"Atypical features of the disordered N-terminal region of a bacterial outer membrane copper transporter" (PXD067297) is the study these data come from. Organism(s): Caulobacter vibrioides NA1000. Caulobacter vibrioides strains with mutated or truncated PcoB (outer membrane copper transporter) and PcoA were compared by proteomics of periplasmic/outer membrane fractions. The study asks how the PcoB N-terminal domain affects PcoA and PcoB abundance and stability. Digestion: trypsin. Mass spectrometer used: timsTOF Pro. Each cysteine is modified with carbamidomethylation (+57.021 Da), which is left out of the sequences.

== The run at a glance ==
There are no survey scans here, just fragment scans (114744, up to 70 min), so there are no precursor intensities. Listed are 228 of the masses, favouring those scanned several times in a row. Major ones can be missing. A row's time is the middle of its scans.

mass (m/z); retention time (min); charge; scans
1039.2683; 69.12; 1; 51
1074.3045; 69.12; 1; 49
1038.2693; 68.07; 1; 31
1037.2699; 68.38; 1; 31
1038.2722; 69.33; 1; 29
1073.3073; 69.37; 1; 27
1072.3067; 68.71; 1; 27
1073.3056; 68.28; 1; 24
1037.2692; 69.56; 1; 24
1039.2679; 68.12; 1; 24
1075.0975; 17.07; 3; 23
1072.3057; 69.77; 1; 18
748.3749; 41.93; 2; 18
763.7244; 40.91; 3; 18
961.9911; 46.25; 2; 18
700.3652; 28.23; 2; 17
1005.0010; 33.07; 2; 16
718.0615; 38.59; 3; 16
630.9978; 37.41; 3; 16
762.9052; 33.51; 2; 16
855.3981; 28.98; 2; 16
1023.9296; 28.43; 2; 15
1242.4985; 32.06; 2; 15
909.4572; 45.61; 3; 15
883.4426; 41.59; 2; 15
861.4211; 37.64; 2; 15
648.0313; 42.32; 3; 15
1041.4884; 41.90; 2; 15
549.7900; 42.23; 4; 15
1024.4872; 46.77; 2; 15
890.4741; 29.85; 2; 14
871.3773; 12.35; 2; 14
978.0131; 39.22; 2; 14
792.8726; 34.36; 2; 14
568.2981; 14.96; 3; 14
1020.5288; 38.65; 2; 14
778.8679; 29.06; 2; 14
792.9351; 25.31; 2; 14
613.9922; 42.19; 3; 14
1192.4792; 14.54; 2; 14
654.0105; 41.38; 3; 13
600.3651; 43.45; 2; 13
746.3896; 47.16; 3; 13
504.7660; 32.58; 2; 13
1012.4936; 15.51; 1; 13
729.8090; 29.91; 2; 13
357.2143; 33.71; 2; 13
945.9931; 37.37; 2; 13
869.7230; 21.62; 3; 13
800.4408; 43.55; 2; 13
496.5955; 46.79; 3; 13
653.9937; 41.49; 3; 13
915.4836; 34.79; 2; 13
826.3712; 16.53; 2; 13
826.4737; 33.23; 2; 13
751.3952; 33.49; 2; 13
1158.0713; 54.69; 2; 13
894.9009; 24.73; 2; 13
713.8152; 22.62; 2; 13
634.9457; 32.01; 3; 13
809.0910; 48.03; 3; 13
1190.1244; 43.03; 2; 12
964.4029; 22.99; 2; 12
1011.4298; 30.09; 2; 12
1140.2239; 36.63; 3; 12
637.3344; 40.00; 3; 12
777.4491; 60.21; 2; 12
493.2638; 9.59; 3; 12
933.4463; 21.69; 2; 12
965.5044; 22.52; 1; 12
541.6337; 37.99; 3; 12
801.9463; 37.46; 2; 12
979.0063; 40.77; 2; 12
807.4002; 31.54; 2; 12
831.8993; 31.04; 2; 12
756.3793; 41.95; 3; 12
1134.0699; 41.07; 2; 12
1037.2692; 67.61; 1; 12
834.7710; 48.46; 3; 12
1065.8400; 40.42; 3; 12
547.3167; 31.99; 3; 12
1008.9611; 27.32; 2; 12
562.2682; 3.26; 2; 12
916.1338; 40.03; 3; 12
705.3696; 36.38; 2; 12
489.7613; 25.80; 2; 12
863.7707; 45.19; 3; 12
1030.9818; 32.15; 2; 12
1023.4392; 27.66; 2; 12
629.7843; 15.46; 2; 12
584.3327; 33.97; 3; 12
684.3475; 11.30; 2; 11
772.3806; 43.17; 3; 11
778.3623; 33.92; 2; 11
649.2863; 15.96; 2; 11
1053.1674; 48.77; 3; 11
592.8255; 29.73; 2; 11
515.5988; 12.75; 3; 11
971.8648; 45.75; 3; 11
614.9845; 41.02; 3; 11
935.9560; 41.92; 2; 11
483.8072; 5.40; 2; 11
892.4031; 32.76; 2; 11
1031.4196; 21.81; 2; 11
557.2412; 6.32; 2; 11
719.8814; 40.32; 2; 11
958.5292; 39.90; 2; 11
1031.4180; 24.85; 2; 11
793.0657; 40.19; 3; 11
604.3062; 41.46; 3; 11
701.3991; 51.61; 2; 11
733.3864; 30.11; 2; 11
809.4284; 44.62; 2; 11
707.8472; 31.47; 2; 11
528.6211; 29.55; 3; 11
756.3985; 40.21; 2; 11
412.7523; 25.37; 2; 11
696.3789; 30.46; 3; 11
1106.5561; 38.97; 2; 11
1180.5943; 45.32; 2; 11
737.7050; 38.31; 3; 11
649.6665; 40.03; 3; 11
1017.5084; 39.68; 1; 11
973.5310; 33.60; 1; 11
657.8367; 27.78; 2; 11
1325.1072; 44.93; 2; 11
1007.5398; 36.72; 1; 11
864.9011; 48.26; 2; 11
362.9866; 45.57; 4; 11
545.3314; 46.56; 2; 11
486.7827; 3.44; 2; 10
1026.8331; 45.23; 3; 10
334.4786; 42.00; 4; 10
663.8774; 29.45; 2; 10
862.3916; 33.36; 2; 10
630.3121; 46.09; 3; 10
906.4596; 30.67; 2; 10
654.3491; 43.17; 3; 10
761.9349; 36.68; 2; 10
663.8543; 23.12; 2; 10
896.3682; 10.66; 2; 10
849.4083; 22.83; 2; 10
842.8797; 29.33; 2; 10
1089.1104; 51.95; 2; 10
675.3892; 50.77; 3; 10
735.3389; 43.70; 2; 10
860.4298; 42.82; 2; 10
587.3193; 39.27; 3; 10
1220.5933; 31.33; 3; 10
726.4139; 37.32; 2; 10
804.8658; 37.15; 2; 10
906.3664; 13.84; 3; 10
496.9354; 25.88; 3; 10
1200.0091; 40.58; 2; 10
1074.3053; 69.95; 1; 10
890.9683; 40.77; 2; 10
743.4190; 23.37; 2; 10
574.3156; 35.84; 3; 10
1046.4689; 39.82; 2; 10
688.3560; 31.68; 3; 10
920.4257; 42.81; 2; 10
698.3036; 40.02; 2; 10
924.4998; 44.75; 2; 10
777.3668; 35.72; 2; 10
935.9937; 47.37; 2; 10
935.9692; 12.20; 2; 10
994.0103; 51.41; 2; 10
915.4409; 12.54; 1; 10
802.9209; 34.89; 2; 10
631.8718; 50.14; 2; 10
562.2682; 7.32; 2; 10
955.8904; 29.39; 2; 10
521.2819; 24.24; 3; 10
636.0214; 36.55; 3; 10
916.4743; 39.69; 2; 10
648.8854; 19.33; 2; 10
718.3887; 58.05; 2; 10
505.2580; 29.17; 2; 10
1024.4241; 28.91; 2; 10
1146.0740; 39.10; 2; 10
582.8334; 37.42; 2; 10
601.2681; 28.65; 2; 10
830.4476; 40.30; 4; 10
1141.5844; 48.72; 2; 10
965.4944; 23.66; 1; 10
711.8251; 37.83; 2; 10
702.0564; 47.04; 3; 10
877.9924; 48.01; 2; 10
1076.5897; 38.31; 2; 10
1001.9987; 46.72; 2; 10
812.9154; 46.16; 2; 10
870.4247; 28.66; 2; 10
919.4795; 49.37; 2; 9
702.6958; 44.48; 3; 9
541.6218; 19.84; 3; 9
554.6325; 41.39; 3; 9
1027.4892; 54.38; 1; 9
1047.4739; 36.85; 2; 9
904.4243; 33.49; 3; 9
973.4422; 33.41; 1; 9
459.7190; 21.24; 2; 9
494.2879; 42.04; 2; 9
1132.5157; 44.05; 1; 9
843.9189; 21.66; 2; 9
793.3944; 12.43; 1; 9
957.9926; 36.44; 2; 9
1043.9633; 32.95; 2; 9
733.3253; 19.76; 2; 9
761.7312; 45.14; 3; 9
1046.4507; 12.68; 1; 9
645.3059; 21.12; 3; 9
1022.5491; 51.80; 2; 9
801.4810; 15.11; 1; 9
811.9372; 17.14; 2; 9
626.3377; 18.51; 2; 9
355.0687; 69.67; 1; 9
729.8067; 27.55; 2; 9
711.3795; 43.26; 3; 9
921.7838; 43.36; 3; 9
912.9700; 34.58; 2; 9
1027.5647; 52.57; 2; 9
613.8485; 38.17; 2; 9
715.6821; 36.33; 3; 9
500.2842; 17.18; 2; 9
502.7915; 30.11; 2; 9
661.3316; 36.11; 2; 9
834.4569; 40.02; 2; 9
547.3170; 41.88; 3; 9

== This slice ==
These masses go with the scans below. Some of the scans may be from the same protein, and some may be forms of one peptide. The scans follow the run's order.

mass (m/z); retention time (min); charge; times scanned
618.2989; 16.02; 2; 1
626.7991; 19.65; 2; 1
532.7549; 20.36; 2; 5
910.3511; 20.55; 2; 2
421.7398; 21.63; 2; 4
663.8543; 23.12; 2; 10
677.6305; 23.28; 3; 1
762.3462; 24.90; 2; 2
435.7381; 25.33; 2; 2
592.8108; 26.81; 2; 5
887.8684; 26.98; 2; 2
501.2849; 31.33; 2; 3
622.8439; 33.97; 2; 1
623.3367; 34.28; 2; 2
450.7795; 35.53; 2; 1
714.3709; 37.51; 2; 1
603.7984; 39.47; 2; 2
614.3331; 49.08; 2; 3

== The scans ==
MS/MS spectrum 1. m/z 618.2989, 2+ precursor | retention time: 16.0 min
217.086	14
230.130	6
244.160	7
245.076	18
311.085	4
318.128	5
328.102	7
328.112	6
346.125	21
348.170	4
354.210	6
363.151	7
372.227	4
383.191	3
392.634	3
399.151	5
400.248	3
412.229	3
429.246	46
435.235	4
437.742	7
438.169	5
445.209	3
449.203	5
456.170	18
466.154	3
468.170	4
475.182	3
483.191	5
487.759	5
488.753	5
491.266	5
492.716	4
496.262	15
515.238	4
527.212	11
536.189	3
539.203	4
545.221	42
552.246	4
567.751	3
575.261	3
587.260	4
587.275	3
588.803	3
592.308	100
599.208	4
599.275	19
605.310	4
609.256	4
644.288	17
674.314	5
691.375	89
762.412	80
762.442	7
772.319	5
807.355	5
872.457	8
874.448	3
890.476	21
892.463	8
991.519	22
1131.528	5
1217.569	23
Best hit: unknown

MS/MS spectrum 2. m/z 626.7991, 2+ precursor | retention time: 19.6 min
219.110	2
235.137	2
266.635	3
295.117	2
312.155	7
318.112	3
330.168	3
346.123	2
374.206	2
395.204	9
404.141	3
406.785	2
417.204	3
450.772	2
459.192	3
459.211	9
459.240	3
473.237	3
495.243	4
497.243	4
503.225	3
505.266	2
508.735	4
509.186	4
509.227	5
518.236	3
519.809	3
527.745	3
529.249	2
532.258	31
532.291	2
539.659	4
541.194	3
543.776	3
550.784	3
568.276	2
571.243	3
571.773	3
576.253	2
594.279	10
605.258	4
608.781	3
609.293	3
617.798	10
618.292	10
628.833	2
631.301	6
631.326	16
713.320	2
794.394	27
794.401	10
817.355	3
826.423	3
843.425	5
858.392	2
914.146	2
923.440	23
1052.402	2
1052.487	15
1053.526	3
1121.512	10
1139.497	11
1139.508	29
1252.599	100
Best hit: ISEEYVHYGR [99%]
Protein: TonB-dependent receptor (CCNA_00451, A0A0H3C3S0)
Fragment annotation:
219.110	2	?
235.137	2	?
266.635	3	?
295.117	2	?
312.155	7	b3-H2O
318.112	3	?
330.168	3	b3
346.123	2	internal SEE
374.206	2	?
395.204	9	y3
404.141	3	?
406.785	2	?
417.204	3	?
450.772	2	?
459.192	3	?
459.211	9	b4
459.240	3	?
473.237	3	?
495.243	4	?
497.243	4	?
503.225	3	?
505.266	2	?
508.735	4	?
509.186	4	internal SEEY
509.227	5	?
518.236	3	y8-NH3²⁺
519.809	3	?
527.745	3	?
529.249	2	?
532.258	31	y4
532.291	2	?
539.659	4	?
541.194	3	?
543.776	3	?
550.784	3	?
568.276	2	?
571.243	3	?
571.773	3	?
576.253	2	?
594.279	10	?
605.258	4	?
608.781	3	?
609.293	3	?
617.798	10	prec-H2O²⁺
618.292	10	prec-NH3²⁺
628.833	2	?
631.301	6	?
631.326	16	y5
713.320	2	?
794.394	27	y6
794.401	10	?
817.355	3	?
826.423	3	?
843.425	5	?
858.392	2	b7
914.146	2	?
923.440	23	y7
1052.402	2	?
1052.487	15	y8
1053.526	3	?
1121.512	10	y9-H2O
1139.497	11	?
1139.508	29	y9
1252.599	100	prec

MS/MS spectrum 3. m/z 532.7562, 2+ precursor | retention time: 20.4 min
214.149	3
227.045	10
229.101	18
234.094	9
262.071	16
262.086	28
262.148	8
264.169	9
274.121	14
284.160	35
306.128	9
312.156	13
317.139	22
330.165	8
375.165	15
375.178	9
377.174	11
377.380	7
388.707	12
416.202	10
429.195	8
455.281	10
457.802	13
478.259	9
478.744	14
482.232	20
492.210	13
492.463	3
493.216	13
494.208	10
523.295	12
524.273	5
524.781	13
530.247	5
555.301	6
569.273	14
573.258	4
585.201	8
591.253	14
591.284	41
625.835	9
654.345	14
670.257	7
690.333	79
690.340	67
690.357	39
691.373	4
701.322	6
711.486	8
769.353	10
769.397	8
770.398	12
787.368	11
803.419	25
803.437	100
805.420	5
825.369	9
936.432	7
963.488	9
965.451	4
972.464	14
Best hit: TCLVVDDSR [99%]
Protein: Chemotaxis receiver domain protein CheYIV (CCNA_03585, A0A0H3CFC3)
Fragment annotation:
214.149	3	?
227.045	10	?
229.101	18	?
234.094	9	a2
262.071	16	?
262.086	28	b2
262.148	8	y2
264.169	9	?
274.121	14	?
284.160	35	?
306.128	9	?
312.156	13	?
317.139	22	?
330.165	8	?
375.165	15	b3
375.178	9	?
377.174	11	y3
377.380	7	?
388.707	12	?
416.202	10	?
429.195	8	internal VVDD
455.281	10	?
457.802	13	?
478.259	9	?
478.744	14	?
482.232	20	y8²⁺
492.210	13	y4
492.463	3	?
493.216	13	?
494.208	10	?
523.295	12	?
524.273	5	?
524.781	13	?
530.247	5	?
555.301	6	b5-H2O
569.273	14	?
573.258	4	y5-H2O
585.201	8	?
591.253	14	?
591.284	41	y5
625.835	9	?
654.345	14	?
670.257	7	?
690.333	79	?
690.340	67	y6
690.357	39	?
691.373	4	?
701.322	6	?
711.486	8	?
769.353	10	?
769.397	8	?
770.398	12	?
787.368	11	?
803.419	25	y7
803.437	100	?
805.420	5	?
825.369	9	?
936.432	7	?
963.488	9	?
965.451	4	?
972.464	14	?

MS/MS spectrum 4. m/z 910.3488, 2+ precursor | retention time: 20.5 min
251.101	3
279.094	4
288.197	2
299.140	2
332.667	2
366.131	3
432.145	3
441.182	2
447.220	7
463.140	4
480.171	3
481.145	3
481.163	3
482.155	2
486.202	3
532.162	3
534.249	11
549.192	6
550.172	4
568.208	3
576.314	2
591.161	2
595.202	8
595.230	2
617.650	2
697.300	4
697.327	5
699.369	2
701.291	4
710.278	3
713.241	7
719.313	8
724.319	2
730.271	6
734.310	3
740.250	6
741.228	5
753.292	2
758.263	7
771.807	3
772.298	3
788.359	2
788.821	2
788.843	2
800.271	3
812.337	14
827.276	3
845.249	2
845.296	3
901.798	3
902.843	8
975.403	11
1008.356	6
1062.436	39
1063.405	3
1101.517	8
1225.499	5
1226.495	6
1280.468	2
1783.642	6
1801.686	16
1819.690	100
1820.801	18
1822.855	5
Best hit: YDSDNYSYDYSANDK [99%]
Protein: TonB-dependent receptor (CCNA_00451, A0A0H3C3S0)
Fragment annotation:
251.101	3	a2
279.094	4	b2
288.197	2	?
299.140	2	?
332.667	2	?
366.131	3	b3
432.145	3	?
441.182	2	?
447.220	7	y4
463.140	4	b4-H2O
480.171	3	internal SDNY
481.145	3	?
481.163	3	b4
482.155	2	?
486.202	3	?
532.162	3	?
534.249	11	y5
549.192	6	?
550.172	4	?
568.208	3	?
576.314	2	?
591.161	2	?
595.202	8	b5
595.230	2	?
617.650	2	?
697.300	4	?
697.327	5	y6
699.369	2	?
701.291	4	?
710.278	3	?
713.241	7	?
719.313	8	?
724.319	2	?
730.271	6	a6
734.310	3	?
740.250	6	b6-H2O
741.228	5	b6-NH3
753.292	2	?
758.263	7	b6
771.807	3	?
772.298	3	?
788.359	2	?
788.821	2	?
788.843	2	?
800.271	3	?
812.337	14	y7
827.276	3	b7-H2O
845.249	2	?
845.296	3	b7
901.798	3	?
902.843	8	?
975.403	11	y8
1008.356	6	b8
1062.436	39	y9
1063.405	3	?
1101.517	8	?
1225.499	5	y10
1226.495	6	y10 iso1
1280.468	2	?
1783.642	6	?
1801.686	16	?
1819.690	100	prec
1820.801	18	?
1822.855	5	?

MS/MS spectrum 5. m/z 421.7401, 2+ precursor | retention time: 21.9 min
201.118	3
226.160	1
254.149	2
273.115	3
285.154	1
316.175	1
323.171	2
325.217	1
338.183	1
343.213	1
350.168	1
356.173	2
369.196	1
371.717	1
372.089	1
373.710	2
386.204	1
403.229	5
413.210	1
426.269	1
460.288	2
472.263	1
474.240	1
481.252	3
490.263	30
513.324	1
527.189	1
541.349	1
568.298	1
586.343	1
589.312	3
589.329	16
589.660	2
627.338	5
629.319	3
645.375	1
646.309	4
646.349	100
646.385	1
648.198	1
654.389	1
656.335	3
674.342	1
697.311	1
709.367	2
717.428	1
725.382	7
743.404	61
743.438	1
Best hit: VPGVSIDR [99%]
Protein: TonB-dependent receptor (CCNA_00451, A0A0H3C3S0)
Fragment annotation:
201.118	3	?
226.160	1	?
254.149	2	b3
273.115	3	y2-NH3
285.154	1	?
316.175	1	?
323.171	2	?
325.217	1	?
338.183	1	?
343.213	1	?
350.168	1	?
356.173	2	?
369.196	1	?
371.717	1	?
372.089	1	?
373.710	2	?
386.204	1	y3-NH3
403.229	5	y3
413.210	1	?
426.269	1	?
460.288	2	?
472.263	1	?
474.240	1	?
481.252	3	?
490.263	30	y4
513.324	1	?
527.189	1	?
541.349	1	?
568.298	1	?
586.343	1	?
589.312	3	?
589.329	16	y5
589.660	2	?
627.338	5	?
629.319	3	y6-NH3
645.375	1	?
646.309	4	?
646.349	100	y6
646.385	1	?
648.198	1	?
654.389	1	?
656.335	3	?
674.342	1	?
697.311	1	?
709.367	2	?
717.428	1	?
725.382	7	?
743.404	61	y7
743.438	1	?

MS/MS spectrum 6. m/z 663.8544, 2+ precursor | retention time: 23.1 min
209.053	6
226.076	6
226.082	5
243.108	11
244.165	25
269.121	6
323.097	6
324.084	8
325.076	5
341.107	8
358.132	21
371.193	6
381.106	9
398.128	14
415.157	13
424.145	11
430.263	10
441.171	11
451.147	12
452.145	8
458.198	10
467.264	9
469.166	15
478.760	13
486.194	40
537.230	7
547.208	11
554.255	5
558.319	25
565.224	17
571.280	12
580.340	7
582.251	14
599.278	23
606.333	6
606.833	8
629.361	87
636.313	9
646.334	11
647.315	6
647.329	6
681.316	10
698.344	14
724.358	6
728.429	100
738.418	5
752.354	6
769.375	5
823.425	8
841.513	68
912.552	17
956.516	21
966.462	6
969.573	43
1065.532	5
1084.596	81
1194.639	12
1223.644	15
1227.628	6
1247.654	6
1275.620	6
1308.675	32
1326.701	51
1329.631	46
Best hit: VAAEPSQDAALVR [60%]; anything else [40%]
Protein: Uncharacterized protein (CCNA_02948, A0A0H3CAD6), if the peptide is right
Fragment annotation:
209.053	6	?
226.076	6	?
226.082	5	?
243.108	11	?
244.165	25	?
269.121	6	?
323.097	6	?
324.084	8	?
325.076	5	?
341.107	8	?
358.132	21	?
371.193	6	b4
381.106	9	?
398.128	14	?
415.157	13	?
424.145	11	?
430.263	10	?
441.171	11	?
451.147	12	?
452.145	8	?
458.198	10	?
467.264	9	?
469.166	15	?
478.760	13	y9²⁺
486.194	40	?
537.230	7	?
547.208	11	?
554.255	5	?
558.319	25	?
565.224	17	?
571.280	12	?
580.340	7	?
582.251	14	?
599.278	23	?
606.333	6	?
606.833	8	?
629.361	87	?
636.313	9	?
646.334	11	?
647.315	6	?
647.329	6	?
681.316	10	?
698.344	14	?
724.358	6	?
728.429	100	?
738.418	5	?
752.354	6	?
769.375	5	?
823.425	8	?
841.513	68	?
912.552	17	?
956.516	21	y9
966.462	6	?
969.573	43	?
1065.532	5	?
1084.596	81	?
1194.639	12	?
1223.644	15	?
1227.628	6	y12
1247.654	6	?
1275.620	6	?
1308.675	32	?
1326.701	51	prec
1329.631	46	?

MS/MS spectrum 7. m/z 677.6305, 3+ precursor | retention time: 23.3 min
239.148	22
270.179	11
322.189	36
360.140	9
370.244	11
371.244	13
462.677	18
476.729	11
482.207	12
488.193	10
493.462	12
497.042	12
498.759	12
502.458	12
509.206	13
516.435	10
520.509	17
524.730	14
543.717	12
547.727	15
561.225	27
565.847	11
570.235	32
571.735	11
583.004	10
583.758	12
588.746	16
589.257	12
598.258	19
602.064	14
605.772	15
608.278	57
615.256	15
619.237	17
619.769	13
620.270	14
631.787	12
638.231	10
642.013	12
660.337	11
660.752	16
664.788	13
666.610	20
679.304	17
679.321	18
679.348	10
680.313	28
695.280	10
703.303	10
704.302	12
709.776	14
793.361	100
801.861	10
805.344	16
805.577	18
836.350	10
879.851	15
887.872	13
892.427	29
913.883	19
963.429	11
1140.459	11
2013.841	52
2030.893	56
Best hit: QKLGYDCNCVNANGDFR [99%]
Protein: TonB-dependent receptor (CCNA_00451, A0A0H3C3S0)
Fragment annotation:
239.148	22	b2-H2O
270.179	11	?
322.189	36	y2
360.140	9	?
370.244	11	b3
371.244	13	?
462.677	18	?
476.729	11	?
482.207	12	?
488.193	10	internal NCVN
493.462	12	?
497.042	12	?
498.759	12	?
502.458	12	?
509.206	13	?
516.435	10	?
520.509	17	?
524.730	14	?
543.717	12	?
547.727	15	?
561.225	27	b9-H2O²⁺
565.847	11	?
570.235	32	b9²⁺
571.735	11	?
583.004	10	?
583.758	12	y10²⁺
588.746	16	?
589.257	12	?
598.258	19	?
602.064	14	?
605.772	15	?
608.278	57	y5
615.256	15	?
619.237	17	?
619.769	13	b10²⁺
620.270	14	b10²⁺ iso1
631.787	12	?
638.231	10	?
642.013	12	?
660.337	11	?
660.752	16	?
664.788	13	?
666.610	20	?
679.304	17	?
679.321	18	y6
679.348	10	?
680.313	28	?
695.280	10	?
703.303	10	b12-H2O²⁺
704.302	12	?
709.776	14	?
793.361	100	y7
801.861	10	?
805.344	16	?
805.577	18	?
836.350	10	?
879.851	15	?
887.872	13	y15²⁺
892.427	29	y8
913.883	19	?
963.429	11	?
1140.459	11	?
2013.841	52	?
2030.893	56	prec

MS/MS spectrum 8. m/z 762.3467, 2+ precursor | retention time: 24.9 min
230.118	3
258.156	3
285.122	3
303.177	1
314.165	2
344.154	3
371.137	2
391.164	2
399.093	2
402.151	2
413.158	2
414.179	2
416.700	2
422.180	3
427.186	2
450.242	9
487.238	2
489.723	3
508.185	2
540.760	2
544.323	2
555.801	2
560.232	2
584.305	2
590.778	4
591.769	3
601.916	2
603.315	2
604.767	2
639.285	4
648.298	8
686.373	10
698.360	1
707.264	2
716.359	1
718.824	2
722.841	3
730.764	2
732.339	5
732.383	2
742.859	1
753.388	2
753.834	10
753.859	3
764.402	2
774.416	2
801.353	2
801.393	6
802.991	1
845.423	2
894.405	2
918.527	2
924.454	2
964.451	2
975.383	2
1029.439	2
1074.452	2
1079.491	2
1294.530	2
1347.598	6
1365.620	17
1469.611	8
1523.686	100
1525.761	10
Best hit: SAANTDYDHVFGAR [99%]
Protein: Uncharacterized protein (CCNA_02948, A0A0H3CAD6)
Fragment annotation:
230.118	3	?
258.156	3	?
285.122	3	?
303.177	1	y3
314.165	2	?
344.154	3	b4
371.137	2	?
391.164	2	?
399.093	2	?
402.151	2	?
413.158	2	?
414.179	2	?
416.700	2	?
422.180	3	?
427.186	2	b5-H2O
450.242	9	y4
487.238	2	?
489.723	3	?
508.185	2	?
540.760	2	?
544.323	2	?
555.801	2	?
560.232	2	b6
584.305	2	?
590.778	4	y10²⁺
591.769	3	?
601.916	2	?
603.315	2	?
604.767	2	?
639.285	4	y11-NH3²⁺
648.298	8	?
686.373	10	y6
698.360	1	?
707.264	2	?
716.359	1	?
718.824	2	y13²⁺
722.841	3	?
730.764	2	?
732.339	5	?
732.383	2	?
742.859	1	?
753.388	2	?
753.834	10	prec-NH3²⁺
753.859	3	?
764.402	2	?
774.416	2	?
801.353	2	?
801.393	6	y7
802.991	1	?
845.423	2	?
894.405	2	?
918.527	2	?
924.454	2	?
964.451	2	y8
975.383	2	b9
1029.439	2	?
1074.452	2	b10
1079.491	2	y9
1294.530	2	?
1347.598	6	y12-H2O
1365.620	17	y12
1469.611	8	?
1523.686	100	prec
1525.761	10	?

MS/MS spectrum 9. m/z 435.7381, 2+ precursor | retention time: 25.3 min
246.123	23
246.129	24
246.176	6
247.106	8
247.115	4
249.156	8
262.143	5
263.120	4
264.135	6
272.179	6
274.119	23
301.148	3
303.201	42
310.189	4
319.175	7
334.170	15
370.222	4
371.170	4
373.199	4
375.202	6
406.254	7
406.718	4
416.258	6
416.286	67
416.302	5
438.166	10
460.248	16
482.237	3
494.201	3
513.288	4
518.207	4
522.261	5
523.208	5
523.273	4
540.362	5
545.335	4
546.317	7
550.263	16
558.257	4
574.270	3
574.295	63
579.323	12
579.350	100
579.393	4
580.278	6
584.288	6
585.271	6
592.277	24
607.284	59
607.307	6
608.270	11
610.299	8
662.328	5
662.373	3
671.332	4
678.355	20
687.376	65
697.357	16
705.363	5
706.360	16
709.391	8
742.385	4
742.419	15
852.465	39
Best hit: QYYLGVK [99%]
Protein: TonB-dependent receptor (CCNA_00451, A0A0H3C3S0)
Fragment annotation:
246.123	23	?
246.129	24	?
246.176	6	?
247.106	8	?
247.115	4	?
249.156	8	?
262.143	5	?
263.120	4	?
264.135	6	a2
272.179	6	?
274.119	23	b2-H2O
301.148	3	?
303.201	42	y3
310.189	4	?
319.175	7	?
334.170	15	?
370.222	4	?
371.170	4	?
373.199	4	?
375.202	6	?
406.254	7	?
406.718	4	?
416.258	6	?
416.286	67	y4
416.302	5	?
438.166	10	b3-NH3
460.248	16	?
482.237	3	?
494.201	3	?
513.288	4	?
518.207	4	?
522.261	5	?
523.208	5	?
523.273	4	?
540.362	5	?
545.335	4	?
546.317	7	?
550.263	16	b4-H2O
558.257	4	?
574.270	3	?
574.295	63	?
579.323	12	?
579.350	100	y5
579.393	4	?
580.278	6	?
584.288	6	?
585.271	6	?
592.277	24	?
607.284	59	b5-H2O
607.307	6	?
608.270	11	b5-NH3
610.299	8	?
662.328	5	?
662.373	3	?
671.332	4	?
678.355	20	?
687.376	65	?
697.357	16	?
705.363	5	?
706.360	16	b6-H2O
709.391	8	?
742.385	4	?
742.419	15	y6
852.465	39	?

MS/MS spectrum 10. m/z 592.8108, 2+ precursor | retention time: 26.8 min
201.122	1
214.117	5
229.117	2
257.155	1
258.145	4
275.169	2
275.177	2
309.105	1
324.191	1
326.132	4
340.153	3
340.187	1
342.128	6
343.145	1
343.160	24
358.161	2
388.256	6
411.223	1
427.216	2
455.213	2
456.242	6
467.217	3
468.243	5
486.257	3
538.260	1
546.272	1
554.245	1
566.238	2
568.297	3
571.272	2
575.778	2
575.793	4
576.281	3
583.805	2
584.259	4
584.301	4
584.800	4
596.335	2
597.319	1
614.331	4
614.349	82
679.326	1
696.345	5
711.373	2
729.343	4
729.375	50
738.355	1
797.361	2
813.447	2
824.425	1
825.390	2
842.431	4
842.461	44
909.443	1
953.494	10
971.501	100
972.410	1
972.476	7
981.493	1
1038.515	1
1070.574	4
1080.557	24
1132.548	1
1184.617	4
Best hit: unassigned

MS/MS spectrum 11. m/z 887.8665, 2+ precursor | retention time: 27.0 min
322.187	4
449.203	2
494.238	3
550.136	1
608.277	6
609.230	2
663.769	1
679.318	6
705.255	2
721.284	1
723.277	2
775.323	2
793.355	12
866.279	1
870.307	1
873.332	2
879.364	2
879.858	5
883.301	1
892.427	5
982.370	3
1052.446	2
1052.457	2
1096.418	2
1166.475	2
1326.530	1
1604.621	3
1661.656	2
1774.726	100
Compared with scan 7, the neutral mass is about 256.15 Da lighter. Shared peaks include that scan's y2, y5, y6, y7 and y8.
Best hit: LGYDCNCVNANGDFR [99%]
Protein: TonB-dependent receptor (CCNA_00451, A0A0H3C3S0)
Fragment annotation:
322.187	4	y2
449.203	2	b4
494.238	3	y4
550.136	1	internal DCNC
608.277	6	y5
609.230	2	b5
663.769	1	y11²⁺
679.318	6	y6
705.255	2	?
721.284	1	y12²⁺
723.277	2	b6
775.323	2	?
793.355	12	y7
866.279	1	b7-NH3
870.307	1	?
873.332	2	?
879.364	2	prec-NH3²⁺
879.858	5	?
883.301	1	b7
892.427	5	y8
982.370	3	b8
1052.446	2	?
1052.457	2	y9
1096.418	2	b9
1166.475	2	?
1326.530	1	y11
1604.621	3	y13
1661.656	2	y14
1774.726	100	prec

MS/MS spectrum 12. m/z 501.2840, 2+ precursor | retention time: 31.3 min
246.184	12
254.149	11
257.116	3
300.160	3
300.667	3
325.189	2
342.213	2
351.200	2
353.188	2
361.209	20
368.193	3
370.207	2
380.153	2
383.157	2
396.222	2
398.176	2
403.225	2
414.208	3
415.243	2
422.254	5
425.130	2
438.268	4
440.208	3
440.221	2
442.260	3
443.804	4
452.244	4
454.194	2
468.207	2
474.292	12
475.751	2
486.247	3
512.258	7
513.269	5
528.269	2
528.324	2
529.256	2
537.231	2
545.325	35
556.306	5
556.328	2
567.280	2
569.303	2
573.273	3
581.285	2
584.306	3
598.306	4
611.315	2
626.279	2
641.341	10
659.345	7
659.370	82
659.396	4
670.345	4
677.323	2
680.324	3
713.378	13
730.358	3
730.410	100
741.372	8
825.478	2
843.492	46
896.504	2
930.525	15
Best hit: ASLANALDVK [99%]
Protein: TonB-dependent receptor (CCNA_00451, A0A0H3C3S0)
Fragment annotation:
246.184	12	y2
254.149	11	b3-H2O
257.116	3	?
300.160	3	?
300.667	3	?
325.189	2	b4-H2O
342.213	2	?
351.200	2	?
353.188	2	?
361.209	20	y3
368.193	3	?
370.207	2	internal LANA
380.153	2	?
383.157	2	?
396.222	2	?
398.176	2	?
403.225	2	?
414.208	3	?
415.243	2	?
422.254	5	y8²⁺
425.130	2	?
438.268	4	?
440.208	3	b5-NH3
440.221	2	?
442.260	3	?
443.804	4	?
452.244	4	?
454.194	2	?
468.207	2	?
474.292	12	y4
475.751	2	?
486.247	3	?
512.258	7	?
513.269	5	?
528.269	2	b6
528.324	2	?
529.256	2	?
537.231	2	?
545.325	35	y5
556.306	5	?
556.328	2	?
567.280	2	?
569.303	2	?
573.273	3	?
581.285	2	?
584.306	3	?
598.306	4	?
611.315	2	?
626.279	2	?
641.341	10	?
659.345	7	?
659.370	82	y6
659.396	4	?
670.345	4	?
677.323	2	?
680.324	3	?
713.378	13	y7-NH3
730.358	3	?
730.410	100	y7
741.372	8	?
825.478	2	y8-H2O
843.492	46	y8
896.504	2	?
930.525	15	y9

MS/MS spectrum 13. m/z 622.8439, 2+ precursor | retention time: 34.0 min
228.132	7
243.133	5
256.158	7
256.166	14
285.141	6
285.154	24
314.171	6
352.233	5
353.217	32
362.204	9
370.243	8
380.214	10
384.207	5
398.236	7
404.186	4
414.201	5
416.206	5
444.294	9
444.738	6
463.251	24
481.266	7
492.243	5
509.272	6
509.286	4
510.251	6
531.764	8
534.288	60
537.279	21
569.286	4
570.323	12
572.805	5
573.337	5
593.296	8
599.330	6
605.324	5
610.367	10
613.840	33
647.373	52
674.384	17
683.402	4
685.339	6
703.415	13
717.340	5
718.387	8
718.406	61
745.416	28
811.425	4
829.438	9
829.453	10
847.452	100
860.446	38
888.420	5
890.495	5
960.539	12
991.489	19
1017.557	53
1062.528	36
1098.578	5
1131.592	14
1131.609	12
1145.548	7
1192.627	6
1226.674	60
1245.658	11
Best hit: LNGLEALATTGGK [99%]
Protein: TonB-dependent receptor (CCNA_00451, A0A0H3C3S0)
Fragment annotation:
228.132	7	b2
243.133	5	internal LE
256.158	7	?
256.166	14	internal ALA
285.141	6	?
285.154	24	b3
314.171	6	internal LEA
352.233	5	?
353.217	32	?
362.204	9	y4
370.243	8	a4
380.214	10	?
384.207	5	?
398.236	7	b4
404.186	4	?
414.201	5	internal NGLE
416.206	5	?
444.294	9	?
444.738	6	?
463.251	24	y5
481.266	7	?
492.243	5	?
509.272	6	b5-H2O
509.286	4	y11²⁺
510.251	6	b5-NH3
531.764	8	?
534.288	60	y6
537.279	21	?
569.286	4	?
570.323	12	?
572.805	5	?
573.337	5	?
593.296	8	?
599.330	6	?
605.324	5	?
610.367	10	?
613.840	33	prec-H2O²⁺
647.373	52	y7
674.384	17	?
683.402	4	?
685.339	6	?
703.415	13	?
717.340	5	?
718.387	8	?
718.406	61	y8
745.416	28	?
811.425	4	?
829.438	9	y9-H2O
829.453	10	?
847.452	100	y9
860.446	38	?
888.420	5	?
890.495	5	?
960.539	12	y10
991.489	19	?
1017.557	53	y11
1062.528	36	?
1098.578	5	b12
1131.592	14	y12
1131.609	12	?
1145.548	7	?
1192.627	6	?
1226.674	60	?
1245.658	11	?

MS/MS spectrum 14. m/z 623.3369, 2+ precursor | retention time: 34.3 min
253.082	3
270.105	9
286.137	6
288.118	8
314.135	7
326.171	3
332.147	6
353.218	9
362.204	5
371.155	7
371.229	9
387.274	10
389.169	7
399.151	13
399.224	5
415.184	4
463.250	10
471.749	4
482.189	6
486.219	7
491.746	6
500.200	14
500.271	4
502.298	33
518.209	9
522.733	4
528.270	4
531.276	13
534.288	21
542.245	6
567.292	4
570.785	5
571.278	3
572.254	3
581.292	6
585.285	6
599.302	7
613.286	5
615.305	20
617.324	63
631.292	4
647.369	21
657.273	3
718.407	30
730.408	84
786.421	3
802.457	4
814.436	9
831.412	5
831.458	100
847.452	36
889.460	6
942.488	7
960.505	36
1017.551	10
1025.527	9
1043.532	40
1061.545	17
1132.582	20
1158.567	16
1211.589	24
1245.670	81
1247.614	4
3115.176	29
Against scan 13, this peptide measures about 0.99 Da heavier. Shared peaks include that scan's y4, y5, y6, y7, y8, y9 and y11. Moved by the same mass: that scan's b3 to 286.137, b4 to 399.224, y12 to 1132.582.
Best hit: LN[+0.9840]GLEALATTGGK [99%]
Protein: TonB-dependent receptor (CCNA_00451, A0A0H3C3S0)
Fragment annotation:
253.082	3	?
270.105	9	?
286.137	6	b3
288.118	8	?
314.135	7	?
326.171	3	?
332.147	6	?
353.218	9	?
362.204	5	y4
371.155	7	?
371.229	9	a4
387.274	10	?
389.169	7	?
399.151	13	?
399.224	5	b4
415.184	4	internal N[+0.9840]GLE
463.250	10	y5
471.749	4	?
482.189	6	?
486.219	7	?
491.746	6	?
500.200	14	?
500.271	4	y11-H2O²⁺
502.298	33	?
518.209	9	?
522.733	4	?
528.270	4	b5
531.276	13	?
534.288	21	y6
542.245	6	?
567.292	4	?
570.785	5	?
571.278	3	?
572.254	3	?
581.292	6	b6-H2O
585.285	6	?
599.302	7	b6
613.286	5	?
615.305	20	?
617.324	63	?
631.292	4	?
647.369	21	y7
657.273	3	?
718.407	30	y8
730.408	84	?
786.421	3	?
802.457	4	?
814.436	9	?
831.412	5	?
831.458	100	?
847.452	36	y9
889.460	6	?
942.488	7	?
960.505	36	?
1017.551	10	y11
1025.527	9	b11-NH3
1043.532	40	?
1061.545	17	?
1132.582	20	y12
1158.567	16	?
1211.589	24	?
1245.670	81	prec
1247.614	4	?
3115.176	29	?

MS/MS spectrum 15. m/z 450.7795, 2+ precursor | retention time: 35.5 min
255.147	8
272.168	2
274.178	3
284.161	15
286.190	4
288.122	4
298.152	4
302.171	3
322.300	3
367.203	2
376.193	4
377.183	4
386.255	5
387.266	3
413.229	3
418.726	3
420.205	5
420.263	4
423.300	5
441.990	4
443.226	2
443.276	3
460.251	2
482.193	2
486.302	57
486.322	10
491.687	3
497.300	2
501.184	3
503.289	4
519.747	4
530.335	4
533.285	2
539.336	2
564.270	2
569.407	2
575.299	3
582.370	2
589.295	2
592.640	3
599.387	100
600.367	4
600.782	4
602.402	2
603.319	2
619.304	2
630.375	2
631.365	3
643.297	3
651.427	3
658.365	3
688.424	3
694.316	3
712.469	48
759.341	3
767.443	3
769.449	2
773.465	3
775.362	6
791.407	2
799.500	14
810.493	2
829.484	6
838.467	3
Best hit: TSILTLPR [99%]
Protein: Uncharacterized protein (CCNA_02948, A0A0H3CAD6)
Fragment annotation:
255.147	8	y2-NH3
272.168	2	y2
274.178	3	a3
284.161	15	b3-H2O
286.190	4	?
288.122	4	?
298.152	4	?
302.171	3	b3
322.300	3	?
367.203	2	?
376.193	4	?
377.183	4	?
386.255	5	?
387.266	3	?
413.229	3	?
418.726	3	?
420.205	5	?
420.263	4	?
423.300	5	?
441.990	4	?
443.226	2	?
443.276	3	?
460.251	2	?
482.193	2	?
486.302	57	y4
486.322	10	?
491.687	3	?
497.300	2	?
501.184	3	?
503.289	4	?
519.747	4	?
530.335	4	?
533.285	2	?
539.336	2	?
564.270	2	?
569.407	2	?
575.299	3	?
582.370	2	?
589.295	2	?
592.640	3	?
599.387	100	y5
600.367	4	?
600.782	4	?
602.402	2	?
603.319	2	?
619.304	2	?
630.375	2	?
631.365	3	?
643.297	3	?
651.427	3	?
658.365	3	?
688.424	3	?
694.316	3	?
712.469	48	y6
759.341	3	?
767.443	3	?
769.449	2	?
773.465	3	?
775.362	6	?
791.407	2	?
799.500	14	y7
810.493	2	?
829.484	6	?
838.467	3	?

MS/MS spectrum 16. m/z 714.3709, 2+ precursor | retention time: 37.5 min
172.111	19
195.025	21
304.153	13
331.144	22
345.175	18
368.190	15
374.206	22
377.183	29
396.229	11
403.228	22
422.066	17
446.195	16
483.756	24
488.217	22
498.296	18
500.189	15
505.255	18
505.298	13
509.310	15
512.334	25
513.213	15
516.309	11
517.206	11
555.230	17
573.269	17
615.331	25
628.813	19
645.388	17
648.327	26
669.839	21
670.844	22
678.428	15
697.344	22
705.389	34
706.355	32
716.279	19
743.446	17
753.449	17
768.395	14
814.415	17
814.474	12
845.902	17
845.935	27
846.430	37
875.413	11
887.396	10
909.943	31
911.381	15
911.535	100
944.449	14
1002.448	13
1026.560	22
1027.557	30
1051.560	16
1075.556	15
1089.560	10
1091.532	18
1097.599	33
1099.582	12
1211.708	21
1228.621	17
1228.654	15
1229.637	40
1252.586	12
Best hit: AQMADPANLIVER [99%]
Protein: beta-glucosidase (CCNA_01162, A0A0H3C5R6)
Fragment annotation:
172.111	19	a2
195.025	21	?
304.153	13	?
331.144	22	b3
345.175	18	?
368.190	15	?
374.206	22	?
377.183	29	?
396.229	11	?
403.228	22	y3
422.066	17	?
446.195	16	?
483.756	24	?
488.217	22	?
498.296	18	y4-H2O
500.189	15	b5-NH3
505.255	18	?
505.298	13	?
509.310	15	internal PANLI
512.334	25	?
513.213	15	?
516.309	11	y4
517.206	11	b5
555.230	17	?
573.269	17	?
615.331	25	?
628.813	19	?
645.388	17	?
648.327	26	?
669.839	21	y12-H2O²⁺
670.844	22	?
678.428	15	?
697.344	22	?
705.389	34	?
706.355	32	?
716.279	19	?
743.446	17	y6
753.449	17	?
768.395	14	?
814.415	17	?
814.474	12	y7
845.902	17	?
845.935	27	?
846.430	37	?
875.413	11	?
887.396	10	?
909.943	31	?
911.381	15	?
911.535	100	y8
944.449	14	?
1002.448	13	?
1026.560	22	y9
1027.557	30	?
1051.560	16	?
1075.556	15	?
1089.560	10	?
1091.532	18	?
1097.599	33	y10
1099.582	12	?
1211.708	21	?
1228.621	17	y11
1228.654	15	?
1229.637	40	?
1252.586	12	?

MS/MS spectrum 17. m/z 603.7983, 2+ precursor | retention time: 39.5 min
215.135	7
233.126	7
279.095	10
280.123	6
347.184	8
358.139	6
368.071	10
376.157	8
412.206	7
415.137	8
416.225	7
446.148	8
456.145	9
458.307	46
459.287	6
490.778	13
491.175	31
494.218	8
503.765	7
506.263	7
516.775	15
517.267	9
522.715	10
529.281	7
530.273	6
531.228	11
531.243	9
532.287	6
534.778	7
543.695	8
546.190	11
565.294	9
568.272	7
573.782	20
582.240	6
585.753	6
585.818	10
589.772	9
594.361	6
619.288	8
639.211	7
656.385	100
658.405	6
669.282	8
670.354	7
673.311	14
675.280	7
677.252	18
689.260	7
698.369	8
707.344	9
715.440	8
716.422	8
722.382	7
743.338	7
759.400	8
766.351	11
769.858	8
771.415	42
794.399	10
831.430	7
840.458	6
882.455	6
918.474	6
Best hit: not identified

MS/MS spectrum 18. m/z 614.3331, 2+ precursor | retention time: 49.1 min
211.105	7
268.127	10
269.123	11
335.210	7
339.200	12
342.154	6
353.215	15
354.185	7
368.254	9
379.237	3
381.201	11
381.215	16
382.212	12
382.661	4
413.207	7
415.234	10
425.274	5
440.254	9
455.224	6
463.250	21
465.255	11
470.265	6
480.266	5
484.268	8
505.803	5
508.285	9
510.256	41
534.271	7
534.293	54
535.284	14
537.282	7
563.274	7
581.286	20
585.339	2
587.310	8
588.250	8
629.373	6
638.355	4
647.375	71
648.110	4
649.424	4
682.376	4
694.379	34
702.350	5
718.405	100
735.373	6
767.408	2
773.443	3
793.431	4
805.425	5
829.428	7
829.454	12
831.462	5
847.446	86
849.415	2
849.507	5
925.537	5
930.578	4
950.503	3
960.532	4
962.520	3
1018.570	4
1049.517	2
Compared with scan 13, the neutral mass is about 17.02 Da lighter. Recurring here: scan 13's y5, y6, y7, y8, y9 and y10. Shifted by that mass: scan 13's b2 to 211.105, b3 to 268.127, b4 to 381.215.
Best hit: LN[-17.0265]GLEALATTGGK [70%]; anything else [30%]
Protein: TonB-dependent receptor (CCNA_00451, A0A0H3C3S0), if the peptide is right
Fragment annotation:
211.105	7	b2
268.127	10	b3
269.123	11	?
335.210	7	?
339.200	12	?
342.154	6	?
353.215	15	a4
354.185	7	?
368.254	9	?
379.237	3	?
381.201	11	?
381.215	16	b4
382.212	12	?
382.661	4	?
413.207	7	?
415.234	10	?
425.274	5	?
440.254	9	?
455.224	6	?
463.250	21	y5
465.255	11	?
470.265	6	?
480.266	5	?
484.268	8	?
505.803	5	?
508.285	9	?
510.256	41	b5
534.271	7	?
534.293	54	y6
535.284	14	?
537.282	7	?
563.274	7	b6-H2O
581.286	20	b6
585.339	2	?
587.310	8	?
588.250	8	?
629.373	6	y7-H2O
638.355	4	?
647.375	71	y7
648.110	4	?
649.424	4	?
682.376	4	?
694.379	34	b7
702.350	5	?
718.405	100	y8
735.373	6	?
767.408	2	?
773.443	3	?
793.431	4	?
805.425	5	?
829.428	7	?
829.454	12	y9-H2O
831.462	5	?
847.446	86	y9
849.415	2	?
849.507	5	?
925.537	5	?
930.578	4	?
950.503	3	?
960.532	4	y10
962.520	3	?
1018.570	4	?
1049.517	2	?

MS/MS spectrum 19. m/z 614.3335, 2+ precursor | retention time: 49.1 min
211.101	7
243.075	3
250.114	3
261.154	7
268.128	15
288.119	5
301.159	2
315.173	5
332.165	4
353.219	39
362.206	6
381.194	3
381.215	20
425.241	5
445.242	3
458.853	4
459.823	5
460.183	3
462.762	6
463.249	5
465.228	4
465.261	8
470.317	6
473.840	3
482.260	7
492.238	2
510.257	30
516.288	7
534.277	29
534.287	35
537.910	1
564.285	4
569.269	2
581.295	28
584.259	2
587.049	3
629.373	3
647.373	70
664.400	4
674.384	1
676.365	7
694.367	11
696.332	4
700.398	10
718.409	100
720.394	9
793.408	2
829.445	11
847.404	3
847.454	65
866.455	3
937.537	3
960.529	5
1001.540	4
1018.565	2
Against scan 13, this peptide measures about 17.02 Da lighter. Recurring here: scan 13's y4, y5, y6, y7, y8, y9 and y10. Moved by the same mass: scan 13's b3 to 268.128, b4 to 381.215.
Best hit: LN[-17.0265]GLEALATTGGK [70%]; anything else [30%]
Protein: TonB-dependent receptor (CCNA_00451, A0A0H3C3S0), if the peptide is right
Fragment annotation:
211.101	7	?
243.075	3	?
250.114	3	b3-H2O
261.154	7	y3
268.128	15	b3
288.119	5	?
301.159	2	?
315.173	5	?
332.165	4	?
353.219	39	a4
362.206	6	y4
381.194	3	?
381.215	20	b4
425.241	5	?
445.242	3	y5-H2O
458.853	4	?
459.823	5	?
460.183	3	?
462.762	6	?
463.249	5	y5
465.228	4	?
465.261	8	?
470.317	6	?
473.840	3	?
482.260	7	a5
492.238	2	b5-H2O
510.257	30	b5
516.288	7	y6-H2O
534.277	29	?
534.287	35	y6
537.910	1	?
564.285	4	?
569.269	2	?
581.295	28	b6
584.259	2	?
587.049	3	?
629.373	3	y7-H2O
647.373	70	y7
664.400	4	?
674.384	1	?
676.365	7	b7-H2O
694.367	11	b7
696.332	4	?
700.398	10	y8-H2O
718.409	100	y8
720.394	9	?
793.408	2	?
829.445	11	y9-H2O
847.404	3	?
847.454	65	y9
866.455	3	b9
937.537	3	?
960.529	5	y10
1001.540	4	?
1018.565	2	?

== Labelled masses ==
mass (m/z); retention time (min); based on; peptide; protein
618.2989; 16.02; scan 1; unknown; -
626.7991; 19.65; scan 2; ISEEYVHYGR; TonB-dependent receptor (A0A0H3C3S0)
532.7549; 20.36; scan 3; TCLVVDDSR; Chemotaxis receiver domain protein CheYIV (A0A0H3CFC3)
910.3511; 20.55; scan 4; YDSDNYSYDYSANDK; TonB-dependent receptor (A0A0H3C3S0)
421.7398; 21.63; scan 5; VPGVSIDR; TonB-dependent receptor (A0A0H3C3S0)
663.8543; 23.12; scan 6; VAAEPSQDAALVR (uncertain); Uncharacterized protein (A0A0H3CAD6), if the peptide is right
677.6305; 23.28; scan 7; QKLGYDCNCVNANGDFR; TonB-dependent receptor (A0A0H3C3S0)
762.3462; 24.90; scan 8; SAANTDYDHVFGAR; Uncharacterized protein (A0A0H3CAD6)
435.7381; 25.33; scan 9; QYYLGVK; TonB-dependent receptor (A0A0H3C3S0)
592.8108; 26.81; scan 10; unknown; -
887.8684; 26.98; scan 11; LGYDCNCVNANGDFR; TonB-dependent receptor (A0A0H3C3S0)
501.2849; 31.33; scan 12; ASLANALDVK; TonB-dependent receptor (A0A0H3C3S0)
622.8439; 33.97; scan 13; LNGLEALATTGGK; TonB-dependent receptor (A0A0H3C3S0)
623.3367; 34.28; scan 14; LN[+0.9840]GLEALATTGGK; TonB-dependent receptor (A0A0H3C3S0)
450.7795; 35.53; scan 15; TSILTLPR; Uncharacterized protein (A0A0H3CAD6)
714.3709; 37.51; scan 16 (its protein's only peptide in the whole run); AQMADPANLIVER; beta-glucosidase (A0A0H3C5R6) (rests on one peptide)
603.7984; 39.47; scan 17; unknown; -
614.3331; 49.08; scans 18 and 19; LN[-17.0265]GLEALATTGGK (uncertain); TonB-dependent receptor (A0A0H3C3S0), if the peptide is right

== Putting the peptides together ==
- Scans 2, 4, 5, 7, 9, 11, 12, 13 and 14: 8 peptides of TonB-dependent receptor (CCNA_00451, A0A0H3C3S0). These scans cover residues 54-63, 93-100, 122-134, 458-472, 609-625 and 994-1010 of its 1013 residues. Scans 18 and 19 may belong here too.
- Scans 8 and 15: 2 peptides of Uncharacterized protein (CCNA_02948, A0A0H3CAD6). These scans cover residues 2-15 and 49-56 of its 121 residues. Scan 6 may belong here too.